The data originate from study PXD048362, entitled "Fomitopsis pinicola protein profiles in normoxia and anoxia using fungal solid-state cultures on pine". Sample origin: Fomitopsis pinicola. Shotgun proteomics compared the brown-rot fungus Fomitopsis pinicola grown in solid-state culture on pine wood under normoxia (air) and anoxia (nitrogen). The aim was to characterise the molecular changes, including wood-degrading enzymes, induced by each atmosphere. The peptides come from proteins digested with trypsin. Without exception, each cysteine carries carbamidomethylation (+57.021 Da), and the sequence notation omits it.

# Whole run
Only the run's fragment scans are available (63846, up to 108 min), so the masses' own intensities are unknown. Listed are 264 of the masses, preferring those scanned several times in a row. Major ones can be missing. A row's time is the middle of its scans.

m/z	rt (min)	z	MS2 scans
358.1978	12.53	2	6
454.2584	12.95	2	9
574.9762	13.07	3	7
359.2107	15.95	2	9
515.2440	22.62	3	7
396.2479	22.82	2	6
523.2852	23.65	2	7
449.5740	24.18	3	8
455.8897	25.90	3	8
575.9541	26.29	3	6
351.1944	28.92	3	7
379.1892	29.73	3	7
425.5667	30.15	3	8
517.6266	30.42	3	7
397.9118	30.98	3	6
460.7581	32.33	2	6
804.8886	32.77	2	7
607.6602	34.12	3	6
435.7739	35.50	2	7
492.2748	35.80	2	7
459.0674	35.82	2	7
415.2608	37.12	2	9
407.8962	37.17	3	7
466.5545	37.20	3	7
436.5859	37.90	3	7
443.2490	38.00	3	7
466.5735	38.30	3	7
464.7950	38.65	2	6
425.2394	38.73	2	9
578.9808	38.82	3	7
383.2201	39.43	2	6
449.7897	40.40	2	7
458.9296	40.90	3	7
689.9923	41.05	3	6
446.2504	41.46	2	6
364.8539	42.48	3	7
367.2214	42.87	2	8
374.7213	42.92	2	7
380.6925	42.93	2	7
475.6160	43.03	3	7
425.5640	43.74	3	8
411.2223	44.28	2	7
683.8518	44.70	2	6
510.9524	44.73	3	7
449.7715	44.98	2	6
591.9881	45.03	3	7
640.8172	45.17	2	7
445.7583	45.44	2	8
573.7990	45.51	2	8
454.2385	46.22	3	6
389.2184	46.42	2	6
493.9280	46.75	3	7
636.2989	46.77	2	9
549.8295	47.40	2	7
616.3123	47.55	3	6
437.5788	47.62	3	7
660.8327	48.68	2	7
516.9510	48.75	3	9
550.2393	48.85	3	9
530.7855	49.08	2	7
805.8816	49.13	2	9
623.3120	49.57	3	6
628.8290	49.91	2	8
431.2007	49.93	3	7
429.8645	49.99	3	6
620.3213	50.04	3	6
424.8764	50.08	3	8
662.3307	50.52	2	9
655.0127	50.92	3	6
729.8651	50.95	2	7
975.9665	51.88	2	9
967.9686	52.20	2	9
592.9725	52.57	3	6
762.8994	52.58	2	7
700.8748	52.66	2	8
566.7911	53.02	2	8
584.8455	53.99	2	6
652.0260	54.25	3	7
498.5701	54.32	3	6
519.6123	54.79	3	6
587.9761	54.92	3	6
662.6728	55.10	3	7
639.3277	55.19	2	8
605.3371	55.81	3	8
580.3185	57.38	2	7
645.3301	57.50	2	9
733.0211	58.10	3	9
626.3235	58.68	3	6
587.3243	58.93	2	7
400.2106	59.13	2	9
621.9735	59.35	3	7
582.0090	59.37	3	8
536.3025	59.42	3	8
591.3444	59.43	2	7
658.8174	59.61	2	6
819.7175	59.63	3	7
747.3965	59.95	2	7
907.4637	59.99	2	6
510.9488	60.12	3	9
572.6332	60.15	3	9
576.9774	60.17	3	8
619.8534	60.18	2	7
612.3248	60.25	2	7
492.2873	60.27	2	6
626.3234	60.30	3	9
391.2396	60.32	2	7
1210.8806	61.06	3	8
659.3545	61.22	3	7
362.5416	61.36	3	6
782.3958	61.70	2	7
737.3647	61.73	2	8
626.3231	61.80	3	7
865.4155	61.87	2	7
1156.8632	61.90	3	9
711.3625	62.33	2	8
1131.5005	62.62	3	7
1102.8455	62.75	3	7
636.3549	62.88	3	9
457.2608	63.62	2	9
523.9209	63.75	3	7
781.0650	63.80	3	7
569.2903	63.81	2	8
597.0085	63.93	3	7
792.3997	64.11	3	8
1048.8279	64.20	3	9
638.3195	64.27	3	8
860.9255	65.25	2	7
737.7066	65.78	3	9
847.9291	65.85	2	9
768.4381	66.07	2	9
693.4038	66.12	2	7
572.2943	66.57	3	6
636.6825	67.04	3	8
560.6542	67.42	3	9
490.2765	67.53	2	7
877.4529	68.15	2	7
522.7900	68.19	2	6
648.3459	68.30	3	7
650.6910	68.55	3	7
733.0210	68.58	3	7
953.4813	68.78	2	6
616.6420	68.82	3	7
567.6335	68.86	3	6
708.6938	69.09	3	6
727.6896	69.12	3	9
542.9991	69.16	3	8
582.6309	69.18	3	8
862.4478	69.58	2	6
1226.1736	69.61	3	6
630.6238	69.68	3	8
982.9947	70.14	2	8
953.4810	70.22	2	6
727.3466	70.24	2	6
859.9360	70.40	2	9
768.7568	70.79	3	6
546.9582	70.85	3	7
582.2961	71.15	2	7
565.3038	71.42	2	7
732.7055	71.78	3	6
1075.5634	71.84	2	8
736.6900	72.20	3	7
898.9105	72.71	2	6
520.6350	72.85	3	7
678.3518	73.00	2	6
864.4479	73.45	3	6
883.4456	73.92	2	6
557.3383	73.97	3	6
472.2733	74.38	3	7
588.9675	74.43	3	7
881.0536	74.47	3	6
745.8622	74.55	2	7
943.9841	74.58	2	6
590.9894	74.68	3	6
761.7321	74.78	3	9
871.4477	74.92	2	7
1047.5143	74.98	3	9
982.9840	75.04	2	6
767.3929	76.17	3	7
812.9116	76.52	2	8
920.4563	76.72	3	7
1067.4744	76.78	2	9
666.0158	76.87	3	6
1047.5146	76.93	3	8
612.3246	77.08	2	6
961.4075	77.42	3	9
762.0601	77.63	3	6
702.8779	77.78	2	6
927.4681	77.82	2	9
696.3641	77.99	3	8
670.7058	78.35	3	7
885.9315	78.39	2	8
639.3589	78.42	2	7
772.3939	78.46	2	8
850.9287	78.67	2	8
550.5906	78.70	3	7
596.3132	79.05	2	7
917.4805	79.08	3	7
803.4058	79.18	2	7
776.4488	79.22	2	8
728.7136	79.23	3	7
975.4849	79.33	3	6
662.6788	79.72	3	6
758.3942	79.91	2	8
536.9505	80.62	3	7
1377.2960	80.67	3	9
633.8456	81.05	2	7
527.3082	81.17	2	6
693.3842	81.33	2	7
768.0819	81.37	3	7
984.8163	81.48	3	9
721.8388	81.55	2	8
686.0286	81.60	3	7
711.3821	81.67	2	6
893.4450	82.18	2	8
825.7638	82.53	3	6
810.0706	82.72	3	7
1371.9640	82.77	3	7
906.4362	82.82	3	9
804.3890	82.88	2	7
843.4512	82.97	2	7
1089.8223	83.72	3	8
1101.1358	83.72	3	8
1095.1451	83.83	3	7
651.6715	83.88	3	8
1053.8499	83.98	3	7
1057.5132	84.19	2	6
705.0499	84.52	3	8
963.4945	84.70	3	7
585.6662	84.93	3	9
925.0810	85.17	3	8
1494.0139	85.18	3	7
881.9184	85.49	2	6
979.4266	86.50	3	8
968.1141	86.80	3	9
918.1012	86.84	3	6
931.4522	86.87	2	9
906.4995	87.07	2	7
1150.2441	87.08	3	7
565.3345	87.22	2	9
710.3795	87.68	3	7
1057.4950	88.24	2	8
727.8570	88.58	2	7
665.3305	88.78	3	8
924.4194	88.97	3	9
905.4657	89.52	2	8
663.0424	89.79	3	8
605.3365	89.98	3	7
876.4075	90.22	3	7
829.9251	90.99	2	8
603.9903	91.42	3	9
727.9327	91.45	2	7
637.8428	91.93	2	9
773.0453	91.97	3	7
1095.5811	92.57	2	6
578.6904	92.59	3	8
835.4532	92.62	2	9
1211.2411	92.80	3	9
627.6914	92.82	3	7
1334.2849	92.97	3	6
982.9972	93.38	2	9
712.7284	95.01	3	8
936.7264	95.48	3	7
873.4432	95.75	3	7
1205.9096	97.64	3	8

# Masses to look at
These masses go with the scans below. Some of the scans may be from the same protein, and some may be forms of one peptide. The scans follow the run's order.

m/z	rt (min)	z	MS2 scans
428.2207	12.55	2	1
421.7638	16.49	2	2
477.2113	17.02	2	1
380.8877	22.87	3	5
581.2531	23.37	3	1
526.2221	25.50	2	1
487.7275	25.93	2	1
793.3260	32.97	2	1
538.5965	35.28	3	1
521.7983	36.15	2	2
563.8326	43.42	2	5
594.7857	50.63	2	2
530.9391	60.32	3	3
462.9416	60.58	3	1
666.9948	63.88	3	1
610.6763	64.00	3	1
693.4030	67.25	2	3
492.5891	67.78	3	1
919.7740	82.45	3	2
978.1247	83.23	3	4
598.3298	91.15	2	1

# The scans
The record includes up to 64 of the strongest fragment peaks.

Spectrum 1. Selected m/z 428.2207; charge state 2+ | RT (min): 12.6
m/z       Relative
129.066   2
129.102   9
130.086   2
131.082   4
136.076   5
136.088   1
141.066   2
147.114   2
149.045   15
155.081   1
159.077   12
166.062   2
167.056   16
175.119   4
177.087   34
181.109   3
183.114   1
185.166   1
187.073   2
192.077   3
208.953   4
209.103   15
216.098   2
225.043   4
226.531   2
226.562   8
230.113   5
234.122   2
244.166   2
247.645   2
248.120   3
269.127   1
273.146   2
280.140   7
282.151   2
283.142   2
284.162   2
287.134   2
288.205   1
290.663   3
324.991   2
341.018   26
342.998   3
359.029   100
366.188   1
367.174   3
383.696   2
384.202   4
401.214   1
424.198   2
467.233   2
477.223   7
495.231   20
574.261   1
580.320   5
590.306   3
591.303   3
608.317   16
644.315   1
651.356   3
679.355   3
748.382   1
Shortlist:
1. AHASQLASA: near certain, 99%
Source protein: Glycoside hydrolase family 5 domain-containing protein (FOMPIDRAFT_139258, S8ECE4, Fomitopsis schrenkii)
Interpreted peaks: y2+ +SA 177.087, b2+ +AH 209.103, b3+ +A 280.140, b4+ +S 367.174, b5+ +Q 495.231, b6+ +L 608.317, b7+ +A 679.355, b8++ +S 383.696, y2-H2O+ 159.077, y3-H2O+ 230.113, b5-H2O+ 477.223, b6-H2O+ 590.306, a2+ 181.109, a5+ 467.233, a6+ 580.320, a7+ 651.356, internal-ASQ-H2O 269.127, internal-ASQ 287.134

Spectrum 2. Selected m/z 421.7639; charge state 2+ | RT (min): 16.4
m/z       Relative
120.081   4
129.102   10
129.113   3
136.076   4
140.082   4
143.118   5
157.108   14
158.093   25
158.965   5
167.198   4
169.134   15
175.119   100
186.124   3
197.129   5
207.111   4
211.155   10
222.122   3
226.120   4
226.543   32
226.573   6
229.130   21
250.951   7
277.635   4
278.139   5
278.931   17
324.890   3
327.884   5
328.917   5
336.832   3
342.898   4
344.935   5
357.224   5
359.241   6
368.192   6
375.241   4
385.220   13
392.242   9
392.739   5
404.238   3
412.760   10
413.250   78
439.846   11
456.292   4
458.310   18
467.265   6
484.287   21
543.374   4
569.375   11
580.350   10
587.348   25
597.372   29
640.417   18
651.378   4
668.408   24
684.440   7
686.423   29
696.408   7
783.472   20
Shortlist:
1. RVEVLAR: near certain, 99%
Source protein: Glycoside hydrolase family 5 domain-containing protein (FOMPIDRAFT_139258, S8ECE4, Fomitopsis schrenkii)
Interpreted peaks: y1+ +R 175.119, y3+ +LA 359.241, y4+ +V 458.310, y5+ +E 587.348, y6+ +V 686.423, b3+ +RVE 385.220, b4+ +V 484.287, b5+ +L 597.372, b6+ +A 668.408, y1-H2O+ 157.108, y1-NH3+ 158.093, y2-NH3+ 229.130, b3-NH3+ 368.192, b4-NH3+ 467.265, b5-NH3+ 580.350, b6-NH3+ 651.378, a1+ 129.113, a3+ 357.224, a4+ 456.292, a5+ 569.375, a6+ 640.417, precursor-H2O++ 412.760, precursor-NH3++ 413.250

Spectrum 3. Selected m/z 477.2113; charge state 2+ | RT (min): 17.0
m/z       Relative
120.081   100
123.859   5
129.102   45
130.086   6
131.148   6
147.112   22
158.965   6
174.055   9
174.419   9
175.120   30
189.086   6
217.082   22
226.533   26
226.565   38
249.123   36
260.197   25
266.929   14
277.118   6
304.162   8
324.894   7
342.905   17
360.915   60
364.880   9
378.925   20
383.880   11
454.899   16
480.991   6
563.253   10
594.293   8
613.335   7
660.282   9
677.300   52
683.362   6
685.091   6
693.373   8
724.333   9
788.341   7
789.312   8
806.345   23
Shortlist:
1. FENCVER: near certain, 98%
Source protein: Glycoside hydrolase family 5 domain-containing protein (FOMPIDRAFT_139258, S8ECE4, Fomitopsis schrenkii)
Interpreted peaks: y1+ +R 175.120, y2+ +E 304.162, y4+ +CV 563.253, y5+ +N 677.300, y6+ +E 806.345, b2+ +FE 277.118, y5-NH3+ 660.282, y6-H2O+ 788.341, y6-NH3+ 789.312, a2+ 249.123, imm F 120.081

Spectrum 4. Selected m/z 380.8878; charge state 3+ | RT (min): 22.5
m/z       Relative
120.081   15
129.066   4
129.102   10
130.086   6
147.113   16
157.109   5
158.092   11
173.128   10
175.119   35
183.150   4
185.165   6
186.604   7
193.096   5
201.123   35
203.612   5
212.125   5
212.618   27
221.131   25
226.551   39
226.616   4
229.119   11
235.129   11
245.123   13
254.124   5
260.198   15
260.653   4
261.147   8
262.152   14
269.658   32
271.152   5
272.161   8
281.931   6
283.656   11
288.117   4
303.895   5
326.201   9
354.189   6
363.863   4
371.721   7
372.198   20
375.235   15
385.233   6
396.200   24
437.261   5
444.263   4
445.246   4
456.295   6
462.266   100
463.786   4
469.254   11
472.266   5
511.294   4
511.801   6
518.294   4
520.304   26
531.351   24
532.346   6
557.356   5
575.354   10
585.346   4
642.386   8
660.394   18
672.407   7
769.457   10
Shortlist:
1. TNRPPISLSR: near certain, 99%
Source protein: Large ribosomal subunit protein uL15/eL18 domain-containing protein (FOMPIDRAFT_1022488, S8FY46, Fomitopsis schrenkii)
Interpreted peaks: y1+ +R 175.119, y2+ +S 262.152, y3+ +L 375.235, y4+ +S 462.266, y5+ +I 575.354, y6+ +P 672.407, y7+ +P 769.457, y7++ 385.233, y9++ +NR 520.304, b3+ +TNR 372.198, b3++ 186.604, b4+ +P 469.254, b4++ 235.129, b5++ +P 283.656, y1-H2O+ 157.109, y1-NH3+ 158.092, y2-NH3+ 245.123, y4-H2O+ 444.263, y4-NH3+ 445.246, y9-H2O++ 511.294, b3-H2O+ 354.189, b4-NH3++ 226.616, internal-IS-CO 173.128, internal-IS 201.123, internal-NR 271.152

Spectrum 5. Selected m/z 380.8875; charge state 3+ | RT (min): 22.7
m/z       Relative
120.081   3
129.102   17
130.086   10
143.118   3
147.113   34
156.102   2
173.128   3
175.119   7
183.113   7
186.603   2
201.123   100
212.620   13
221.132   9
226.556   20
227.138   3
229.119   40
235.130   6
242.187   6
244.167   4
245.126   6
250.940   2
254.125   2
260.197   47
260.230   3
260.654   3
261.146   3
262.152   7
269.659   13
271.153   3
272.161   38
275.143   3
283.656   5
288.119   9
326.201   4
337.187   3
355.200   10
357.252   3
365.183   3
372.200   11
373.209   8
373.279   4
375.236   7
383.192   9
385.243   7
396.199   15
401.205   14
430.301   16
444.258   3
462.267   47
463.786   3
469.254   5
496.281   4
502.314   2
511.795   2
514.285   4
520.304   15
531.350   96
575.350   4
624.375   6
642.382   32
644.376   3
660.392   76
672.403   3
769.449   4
Same precursor as scan 4 and at about the same time. Recurring here: that scan's y1+, y2+, y3+, y4+, y5+, y6+, y7+ and y9++.
Shortlist:
1. TNRPPISLSR: near certain, 99%
Source protein: Large ribosomal subunit protein uL15/eL18 domain-containing protein (FOMPIDRAFT_1022488, S8FY46, Fomitopsis schrenkii)
Interpreted peaks: y1+ +R 175.119, y2+ +S 262.152, y3+ +L 375.236, y4+ +S 462.267, y5+ +I 575.350, y6+ +P 672.403, y7+ +P 769.449, y9++ +NR 520.304, b3+ +TNR 372.200, b3++ 186.603, b4+ +P 469.254, b4++ 235.130, b5++ +P 283.656, y2-NH3+ 245.126, y4-H2O+ 444.258, y9-NH3++ 511.795, b5-NH3++ 275.143

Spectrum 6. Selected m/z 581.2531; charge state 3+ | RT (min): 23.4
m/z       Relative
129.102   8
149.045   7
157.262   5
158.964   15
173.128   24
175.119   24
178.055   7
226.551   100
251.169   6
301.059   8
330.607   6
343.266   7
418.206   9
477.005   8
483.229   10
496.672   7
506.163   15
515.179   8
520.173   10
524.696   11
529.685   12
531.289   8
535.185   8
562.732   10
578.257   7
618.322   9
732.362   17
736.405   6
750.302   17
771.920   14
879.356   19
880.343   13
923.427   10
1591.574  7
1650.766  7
Shortlist:
1. REYEGDEMNSINER: near certain, 99%
Source protein: Glycoside hydrolase family 5 domain-containing protein (FOMPIDRAFT_139258, S8ECE4, Fomitopsis schrenkii)
Interpreted peaks: y1+ +R 175.119, y3+ +NE 418.206, y4+ +I 531.289, y5+ +S 618.322, y6+ +N 732.362, b4+ 578.257, b6+ +GD 750.302, b7+ +E 879.356

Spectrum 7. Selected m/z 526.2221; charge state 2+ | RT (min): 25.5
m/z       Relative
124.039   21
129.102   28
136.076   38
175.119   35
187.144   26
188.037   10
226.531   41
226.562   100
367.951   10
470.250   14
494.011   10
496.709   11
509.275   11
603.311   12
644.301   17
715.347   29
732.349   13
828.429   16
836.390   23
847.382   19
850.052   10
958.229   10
Shortlist:
1. GM(ox)DEAELDR: near certain, 99%
Source protein: Glycoside hydrolase family 5 domain-containing protein (FOMPIDRAFT_139258, S8ECE4, Fomitopsis schrenkii)
Interpreted peaks: y1+ +R 175.119, y5+ 603.311, y6+ +E 732.349, y7+ +D 847.382

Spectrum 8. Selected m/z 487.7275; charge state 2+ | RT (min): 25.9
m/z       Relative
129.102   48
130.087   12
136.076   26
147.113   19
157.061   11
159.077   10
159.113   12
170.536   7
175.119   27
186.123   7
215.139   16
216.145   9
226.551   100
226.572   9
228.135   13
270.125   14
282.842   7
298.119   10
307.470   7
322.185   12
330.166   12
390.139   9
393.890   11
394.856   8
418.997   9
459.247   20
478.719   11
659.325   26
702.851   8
Shortlist:
1. EWAEHFR: likely, 75%
Source protein: Glycoside hydrolase family 5 domain-containing protein (FOMPIDRAFT_139258, S8ECE4, Fomitopsis schrenkii), if the peptide is right
Interpreted peaks: y1+ +R 175.119, y2+ +F 322.185, y3+ +H 459.247, y5+ +AE 659.325, y5++ 330.166, b2-H2O+ 298.119, precursor-H2O++ 478.719

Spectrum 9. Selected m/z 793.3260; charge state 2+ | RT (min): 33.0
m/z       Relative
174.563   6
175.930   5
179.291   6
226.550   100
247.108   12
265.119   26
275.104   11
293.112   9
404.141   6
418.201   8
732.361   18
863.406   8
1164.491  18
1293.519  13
Shortlist:
1. EYEGDEMNSINER: very likely, 90%
Source protein: Glycoside hydrolase family 5 domain-containing protein (FOMPIDRAFT_139258, S8ECE4, Fomitopsis schrenkii)
Interpreted peaks: y3+ +NER 418.201, y6+ +NSI 732.361, y7+ +M 863.406, y10+ +GDE 1164.491, y11+ +E 1293.519, b2+ +EY 293.112, b2-H2O+ 275.104, b3-H2O+ 404.141, a2+ 265.119

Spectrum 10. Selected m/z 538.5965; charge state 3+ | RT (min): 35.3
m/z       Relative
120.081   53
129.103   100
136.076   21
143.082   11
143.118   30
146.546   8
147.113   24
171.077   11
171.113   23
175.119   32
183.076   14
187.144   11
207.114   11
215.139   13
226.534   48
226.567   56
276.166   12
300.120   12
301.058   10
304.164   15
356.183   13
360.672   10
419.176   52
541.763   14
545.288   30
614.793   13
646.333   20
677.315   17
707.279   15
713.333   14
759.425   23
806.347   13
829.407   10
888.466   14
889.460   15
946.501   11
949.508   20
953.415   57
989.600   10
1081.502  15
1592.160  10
Against scan 3, this peptide measures about 660.36 Da heavier. Recurring here: scan 3's y1+, y2+ and y6+.
Shortlist:
1. VAQSFKFENCVER: near certain, 99%
Source protein: Glycoside hydrolase family 5 domain-containing protein (FOMPIDRAFT_139258, S8ECE4, Fomitopsis schrenkii)
Interpreted peaks: y1+ +R 175.119, y2+ +E 304.164, y6+ 806.347, y7+ +F 953.415, y8+ +K 1081.502, y9++ +F 614.793, b2+ +VA 171.113, y11-H2O++ 713.333, a2+ 143.118, imm F 120.081

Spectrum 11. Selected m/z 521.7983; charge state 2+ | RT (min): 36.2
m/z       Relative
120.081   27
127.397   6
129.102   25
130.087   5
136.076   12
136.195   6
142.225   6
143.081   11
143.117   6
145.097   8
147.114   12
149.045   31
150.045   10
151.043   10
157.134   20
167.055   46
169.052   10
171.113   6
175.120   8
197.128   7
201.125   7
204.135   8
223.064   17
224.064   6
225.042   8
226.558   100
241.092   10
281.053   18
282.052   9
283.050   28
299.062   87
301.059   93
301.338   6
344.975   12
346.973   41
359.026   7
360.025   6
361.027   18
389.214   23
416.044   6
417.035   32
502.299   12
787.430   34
Shortlist:
1. AALGEVIGQGK: very likely, 90%
Source protein: Glycoside hydrolase family 5 domain-containing protein (FOMPIDRAFT_139258, S8ECE4, Fomitopsis schrenkii)
Interpreted peaks: y1+ +K 147.114, y2+ +G 204.135, y4+ +GQ 389.214, y5+ +I 502.299, y8+ +GEV 787.430, b2+ +AA 143.081, y1-H2O+ 129.102, y1-NH3+ 130.087

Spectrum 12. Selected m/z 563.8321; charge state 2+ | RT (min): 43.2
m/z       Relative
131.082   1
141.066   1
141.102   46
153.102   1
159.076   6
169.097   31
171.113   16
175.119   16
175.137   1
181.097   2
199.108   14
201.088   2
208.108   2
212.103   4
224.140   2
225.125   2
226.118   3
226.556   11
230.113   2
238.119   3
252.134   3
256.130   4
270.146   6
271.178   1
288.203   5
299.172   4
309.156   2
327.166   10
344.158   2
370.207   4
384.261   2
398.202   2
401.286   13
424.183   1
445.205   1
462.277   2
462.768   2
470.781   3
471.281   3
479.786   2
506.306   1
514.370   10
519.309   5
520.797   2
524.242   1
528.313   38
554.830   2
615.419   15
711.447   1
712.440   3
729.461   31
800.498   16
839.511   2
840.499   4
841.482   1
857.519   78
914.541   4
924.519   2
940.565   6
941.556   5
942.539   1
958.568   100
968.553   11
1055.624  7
Shortlist:
1. APTGANTILLR: near certain, 99%
Source protein: Large ribosomal subunit protein uL15/eL18 domain-containing protein (FOMPIDRAFT_1022488, S8FY46, Fomitopsis schrenkii)
Interpreted peaks: y1+ +R 175.119, y2+ +L 288.203, y3+ +L 401.286, y4+ +I 514.370, y5+ +T 615.419, y6+ +N 729.461, y7+ +A 800.498, y8+ +G 857.519, y9+ +T 958.568, y9++ 479.786, y10+ +P 1055.624, y10++ 528.313, b2+ +AP 169.097, b3+ +T 270.146, b4+ +G 327.166, b5+ +A 398.202, y2-NH3+ 271.178, y3-NH3+ 384.261, y6-H2O+ 711.447, y6-NH3+ 712.440, y8-H2O+ 839.511, y8-NH3+ 840.499, y9-H2O+ 940.565, y9-H2O++ 470.781, y10-H2O++ 519.309, b3-H2O+ 252.134, b4-H2O+ 309.156, a2+ 141.102, a4+ 299.172, a5+ 370.207, precursor-H2O++ 554.830, internal-TG-CO 131.082, internal-TG-H2O 141.066, internal-TG 159.076, internal-PT-CO 171.113, internal-PT-H2O 181.097, internal-PT 199.108, internal-TGA-H2O 212.103, internal-TGA 230.113, internal-PTG-H2O 238.119, internal-PTG 256.130, internal-TGAN 344.158, y9-H2O++ isotope 471.281

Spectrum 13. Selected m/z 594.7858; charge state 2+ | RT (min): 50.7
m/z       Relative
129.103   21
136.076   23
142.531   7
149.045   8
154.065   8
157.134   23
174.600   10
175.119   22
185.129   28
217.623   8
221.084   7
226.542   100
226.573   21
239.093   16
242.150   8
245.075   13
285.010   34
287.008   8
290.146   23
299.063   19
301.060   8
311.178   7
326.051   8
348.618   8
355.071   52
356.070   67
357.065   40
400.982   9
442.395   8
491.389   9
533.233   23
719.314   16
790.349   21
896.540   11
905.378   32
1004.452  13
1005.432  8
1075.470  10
Shortlist:
1. LAVDAWGADDR: near certain, 99%
Source protein: Glycoside hydrolase family 5 domain-containing protein (FOMPIDRAFT_139258, S8ECE4, Fomitopsis schrenkii)
Interpreted peaks: y1+ +R 175.119, y2+ +D 290.146, y5+ +GAD 533.233, y6+ +W 719.314, y7+ +A 790.349, y8+ +D 905.378, y9+ +V 1004.452, b2+ +LA 185.129, a2+ 157.134

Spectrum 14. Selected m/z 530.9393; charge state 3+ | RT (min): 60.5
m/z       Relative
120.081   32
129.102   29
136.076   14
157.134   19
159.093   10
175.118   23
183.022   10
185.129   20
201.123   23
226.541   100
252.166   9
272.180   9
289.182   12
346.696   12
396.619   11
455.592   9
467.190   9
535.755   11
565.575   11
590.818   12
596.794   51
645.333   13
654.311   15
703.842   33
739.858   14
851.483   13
Shortlist:
1. LAVDAWGADDRFVR: very likely, 90%
Source protein: Glycoside hydrolase family 5 domain-containing protein (FOMPIDRAFT_139258, S8ECE4, Fomitopsis schrenkii)
Interpreted peaks: y1+ +R 175.118, y4++ +RFV 289.182, y5++ +D 346.696, y10++ 596.794, y11++ +D 654.311, y12++ +V 703.842, b2+ +LA 185.129, a2+ 157.134, imm F 120.081, imm W 159.093

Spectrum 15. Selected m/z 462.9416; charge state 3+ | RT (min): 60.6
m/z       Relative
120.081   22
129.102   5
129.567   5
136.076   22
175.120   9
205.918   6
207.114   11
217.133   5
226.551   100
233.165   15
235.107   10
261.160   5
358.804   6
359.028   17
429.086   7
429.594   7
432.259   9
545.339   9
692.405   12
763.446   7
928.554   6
Shortlist: none found

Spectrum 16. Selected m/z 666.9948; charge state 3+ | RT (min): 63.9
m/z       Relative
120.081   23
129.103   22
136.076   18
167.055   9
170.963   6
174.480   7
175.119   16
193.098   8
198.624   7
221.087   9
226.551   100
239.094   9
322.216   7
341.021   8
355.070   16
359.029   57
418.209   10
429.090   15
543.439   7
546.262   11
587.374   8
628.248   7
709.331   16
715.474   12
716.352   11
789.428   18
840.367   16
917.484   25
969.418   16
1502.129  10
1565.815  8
Shortlist:
1. RFAVLSDQLEMYQQDR: near certain, 99%
Source protein: Glycoside hydrolase family 5 domain-containing protein (FOMPIDRAFT_139258, S8ECE4, Fomitopsis schrenkii)
Interpreted peaks: y1+ +R 175.119, y3+ +QD 418.209, y4+ +Q 546.262, y5+ +Y 709.331, y6+ +M 840.367, y7+ +E 969.418, b5+ 587.374, b7+ +SD 789.428, b8+ +Q 917.484, imm F 120.081, imm Y 136.076

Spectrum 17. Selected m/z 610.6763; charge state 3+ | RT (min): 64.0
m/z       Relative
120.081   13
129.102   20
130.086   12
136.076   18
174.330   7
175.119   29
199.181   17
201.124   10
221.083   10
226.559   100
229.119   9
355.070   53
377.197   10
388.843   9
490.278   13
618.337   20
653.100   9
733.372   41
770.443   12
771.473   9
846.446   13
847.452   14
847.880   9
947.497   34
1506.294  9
Shortlist:
1. ILKAGGETLTLDQLAMR: near certain, 99%
Source protein: Large ribosomal subunit protein uL15/eL18 domain-containing protein (FOMPIDRAFT_1022488, S8FY46, Fomitopsis schrenkii)
Interpreted peaks: y1+ +R 175.119, y3+ +AM 377.197, y4+ +L 490.278, y5+ +Q 618.337, y6+ +D 733.372, y7+ +L 846.446, y8+ +T 947.497, b8+ 770.443, a2+ 199.181, y7+ isotope 847.452

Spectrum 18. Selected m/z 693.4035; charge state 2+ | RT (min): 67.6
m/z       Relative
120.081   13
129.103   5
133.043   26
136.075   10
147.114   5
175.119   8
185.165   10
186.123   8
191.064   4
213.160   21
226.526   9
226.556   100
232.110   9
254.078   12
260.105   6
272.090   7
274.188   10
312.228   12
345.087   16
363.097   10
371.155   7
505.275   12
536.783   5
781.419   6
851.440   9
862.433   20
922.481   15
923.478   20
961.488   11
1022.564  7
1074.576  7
Shortlist:
1. VIVIVGTVTDDVR: near certain, 99%
Source protein: Large ribosomal subunit protein uL15/eL18 domain-containing protein (FOMPIDRAFT_1022488, S8FY46, Fomitopsis schrenkii)
Interpreted peaks: y1+ +R 175.119, y2+ +V 274.188, y8+ 862.433, y9+ +V 961.488, y10+ +I 1074.576, b2+ +VI 213.160, b3+ +V 312.228, a2+ 185.165
Probably co-isolated: DSCVAAFQWATK, charge 2, m/z 692.32; its peaks: y1+ 147.114, b3+ 363.097, y4+ 505.275, y7+ 851.440, y8+ 922.481

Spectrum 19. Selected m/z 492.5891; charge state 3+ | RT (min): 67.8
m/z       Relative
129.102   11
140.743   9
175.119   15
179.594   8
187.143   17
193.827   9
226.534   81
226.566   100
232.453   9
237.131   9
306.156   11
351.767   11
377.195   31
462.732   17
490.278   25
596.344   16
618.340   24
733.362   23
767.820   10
Relative to scan 17, the neutral mass is about 354.26 Da lighter. Recurring here: that scan's y1+, y3+, y4+, y5+ and y6+.
Shortlist:
1. AGGETLTLDQLAMR: very likely, 90%
Source protein: Large ribosomal subunit protein uL15/eL18 domain-containing protein (FOMPIDRAFT_1022488, S8FY46, Fomitopsis schrenkii)
Interpreted peaks: y1+ +R 175.119, y2+ +M 306.156, y3+ +A 377.195, y4+ +L 490.278, y5+ +Q 618.340, y6+ +D 733.362, y4-NH3++ 237.131

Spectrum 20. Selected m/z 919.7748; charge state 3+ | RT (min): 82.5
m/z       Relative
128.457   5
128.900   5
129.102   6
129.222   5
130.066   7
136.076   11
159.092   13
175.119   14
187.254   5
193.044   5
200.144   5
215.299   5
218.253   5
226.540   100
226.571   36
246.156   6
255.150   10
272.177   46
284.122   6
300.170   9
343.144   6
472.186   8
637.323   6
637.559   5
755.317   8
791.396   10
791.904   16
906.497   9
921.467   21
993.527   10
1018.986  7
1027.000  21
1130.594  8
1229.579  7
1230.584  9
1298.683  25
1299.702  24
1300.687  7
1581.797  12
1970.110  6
Shortlist:
1. WIAGYNPMNEPADPAHSGLVALYDR: very likely, 90%
Source protein: Glycoside hydrolase family 5 domain-containing protein (FOMPIDRAFT_139258, S8ECE4, Fomitopsis schrenkii)
Interpreted peaks: y1+ +R 175.119, y5+ 637.323, y8+ +GLV 906.497, y9+ +S 993.527, y10+ +H 1130.594, y12+ +PA 1298.683, y15+ +PAD 1581.797, y15++ 791.396, y19++ 1027.000, y23++ 1229.579, b2+ +WI 300.170, a2+ 272.177, internal-PAD 284.122, internal-NPM 343.144, internal-PMNE 472.186, imm Y 136.076, imm W 159.092, y15++ isotope 791.904

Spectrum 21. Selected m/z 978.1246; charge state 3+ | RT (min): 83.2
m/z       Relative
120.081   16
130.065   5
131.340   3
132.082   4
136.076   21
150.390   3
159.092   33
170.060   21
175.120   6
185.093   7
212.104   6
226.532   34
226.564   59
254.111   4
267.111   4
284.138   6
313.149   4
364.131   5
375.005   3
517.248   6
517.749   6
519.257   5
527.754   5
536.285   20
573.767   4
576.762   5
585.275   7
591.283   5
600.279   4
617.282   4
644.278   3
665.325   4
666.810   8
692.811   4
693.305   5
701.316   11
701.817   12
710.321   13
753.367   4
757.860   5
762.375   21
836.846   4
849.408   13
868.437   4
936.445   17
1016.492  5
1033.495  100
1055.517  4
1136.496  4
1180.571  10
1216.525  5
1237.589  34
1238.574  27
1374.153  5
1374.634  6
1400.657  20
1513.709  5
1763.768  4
Shortlist:
1. WPNTAYAIHDYSLYGFPSSPEPYTR: near certain, 99%
Source protein: Glycoside hydrolase family 5 domain-containing protein (FOMPIDRAFT_139258, S8ECE4, Fomitopsis schrenkii)
Interpreted peaks: y1+ +R 175.120, y4+ +PYT 536.285, y5+ +E 665.325, y6+ +P 762.375, y7+ +S 849.408, y8+ +S 936.445, y9+ +P 1033.495, y9++ 517.248, y10+ +F 1180.571, y11+ +G 1237.589, y12+ +Y 1400.657, y13+ +L 1513.709, b2+ +WP 284.138, b9++ 527.754, b10++ +D 585.275, b11++ +Y 666.810, b12++ +S 710.321, y4-NH3+ 519.257, b10-NH3++ 576.762, b12-H2O++ 701.316, b12-NH3++ 701.817, b13-H2O++ 757.860, b22-H2O++ 1238.574, internal-PS 185.093, internal-PN 212.104, internal-PNT 313.149, imm F 120.081, imm Y 136.076, imm W 159.092, y9++ isotope 517.749

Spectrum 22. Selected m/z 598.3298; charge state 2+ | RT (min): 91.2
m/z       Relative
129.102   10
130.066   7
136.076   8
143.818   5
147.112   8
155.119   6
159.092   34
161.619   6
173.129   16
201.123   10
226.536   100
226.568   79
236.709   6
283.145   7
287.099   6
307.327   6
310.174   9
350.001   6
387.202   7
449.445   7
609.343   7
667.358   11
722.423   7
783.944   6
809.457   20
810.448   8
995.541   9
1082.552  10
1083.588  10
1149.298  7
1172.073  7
Shortlist:
1. LSWSIWLYK: near certain, 99%
Source protein: Glycoside hydrolase family 5 domain-containing protein (FOMPIDRAFT_139258, S8ECE4, Fomitopsis schrenkii)
Interpreted peaks: y1+ +K 147.112, y2+ +Y 310.174, y4+ +WL 609.343, y5+ +I 722.423, y6+ +S 809.457, y7+ +W 995.541, y8+ +S 1082.552, b2+ +LS 201.123, b3+ +W 387.202, y1-H2O+ 129.102, a2+ 173.129, imm Y 136.076, imm W 159.092

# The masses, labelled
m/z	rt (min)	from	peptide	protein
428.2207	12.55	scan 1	AHASQLASA	Glycoside hydrolase family 5 domain-containing protein (S8ECE4)
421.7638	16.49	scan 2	RVEVLAR	Glycoside hydrolase family 5 domain-containing protein (S8ECE4)
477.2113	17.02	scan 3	FENCVER	Glycoside hydrolase family 5 domain-containing protein (S8ECE4)
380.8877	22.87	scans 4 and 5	TNRPPISLSR	Large ribosomal subunit protein uL15/eL18 domain-containing protein (S8FY46)
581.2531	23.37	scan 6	REYEGDEMNSINER	Glycoside hydrolase family 5 domain-containing protein (S8ECE4)
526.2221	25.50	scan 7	GM(ox)DEAELDR	Glycoside hydrolase family 5 domain-containing protein (S8ECE4)
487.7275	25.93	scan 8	EWAEHFR (uncertain)	Glycoside hydrolase family 5 domain-containing protein (S8ECE4), if the peptide is right
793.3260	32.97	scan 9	EYEGDEMNSINER	Glycoside hydrolase family 5 domain-containing protein (S8ECE4)
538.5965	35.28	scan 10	VAQSFKFENCVER	Glycoside hydrolase family 5 domain-containing protein (S8ECE4)
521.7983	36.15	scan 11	AALGEVIGQGK	Glycoside hydrolase family 5 domain-containing protein (S8ECE4)
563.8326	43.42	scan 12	APTGANTILLR	Large ribosomal subunit protein uL15/eL18 domain-containing protein (S8FY46)
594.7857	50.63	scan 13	LAVDAWGADDR	Glycoside hydrolase family 5 domain-containing protein (S8ECE4)
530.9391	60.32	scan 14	LAVDAWGADDRFVR	Glycoside hydrolase family 5 domain-containing protein (S8ECE4)
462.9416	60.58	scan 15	unknown	-
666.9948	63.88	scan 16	RFAVLSDQLEMYQQDR	Glycoside hydrolase family 5 domain-containing protein (S8ECE4)
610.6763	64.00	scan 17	ILKAGGETLTLDQLAMR	Large ribosomal subunit protein uL15/eL18 domain-containing protein (S8FY46)
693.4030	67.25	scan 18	VIVIVGTVTDDVR	Large ribosomal subunit protein uL15/eL18 domain-containing protein (S8FY46)
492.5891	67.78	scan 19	AGGETLTLDQLAMR	Large ribosomal subunit protein uL15/eL18 domain-containing protein (S8FY46)
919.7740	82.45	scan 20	WIAGYNPMNEPADPAHSGLVALYDR	Glycoside hydrolase family 5 domain-containing protein (S8ECE4)
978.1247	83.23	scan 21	WPNTAYAIHDYSLYGFPSSPEPYTR	Glycoside hydrolase family 5 domain-containing protein (S8ECE4)
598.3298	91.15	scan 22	LSWSIWLYK	Glycoside hydrolase family 5 domain-containing protein (S8ECE4)

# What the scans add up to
- Scans 1, 2, 3, 6, 7, 9, 10, 11, 13, 14, 16, 20, 21 and 22: 14 peptides of Glycoside hydrolase family 5 domain-containing protein (FOMPIDRAFT_139258, S8ECE4, Fomitopsis schrenkii). These scans cover residues 49-59, 183-207, 243-267, 305-343, 373-386, 419-425, 443-464 and 473-481 of its 481 residues. Scan 8 may belong here too.
- Scans 4, 5, 12, 17, 18 and 19: 5 peptides of Large ribosomal subunit protein uL15/eL18 domain-containing protein (FOMPIDRAFT_1022488, S8FY46, Fomitopsis schrenkii). These scans cover residues 56-65, 80-92 and 114-141 of its 186 residues.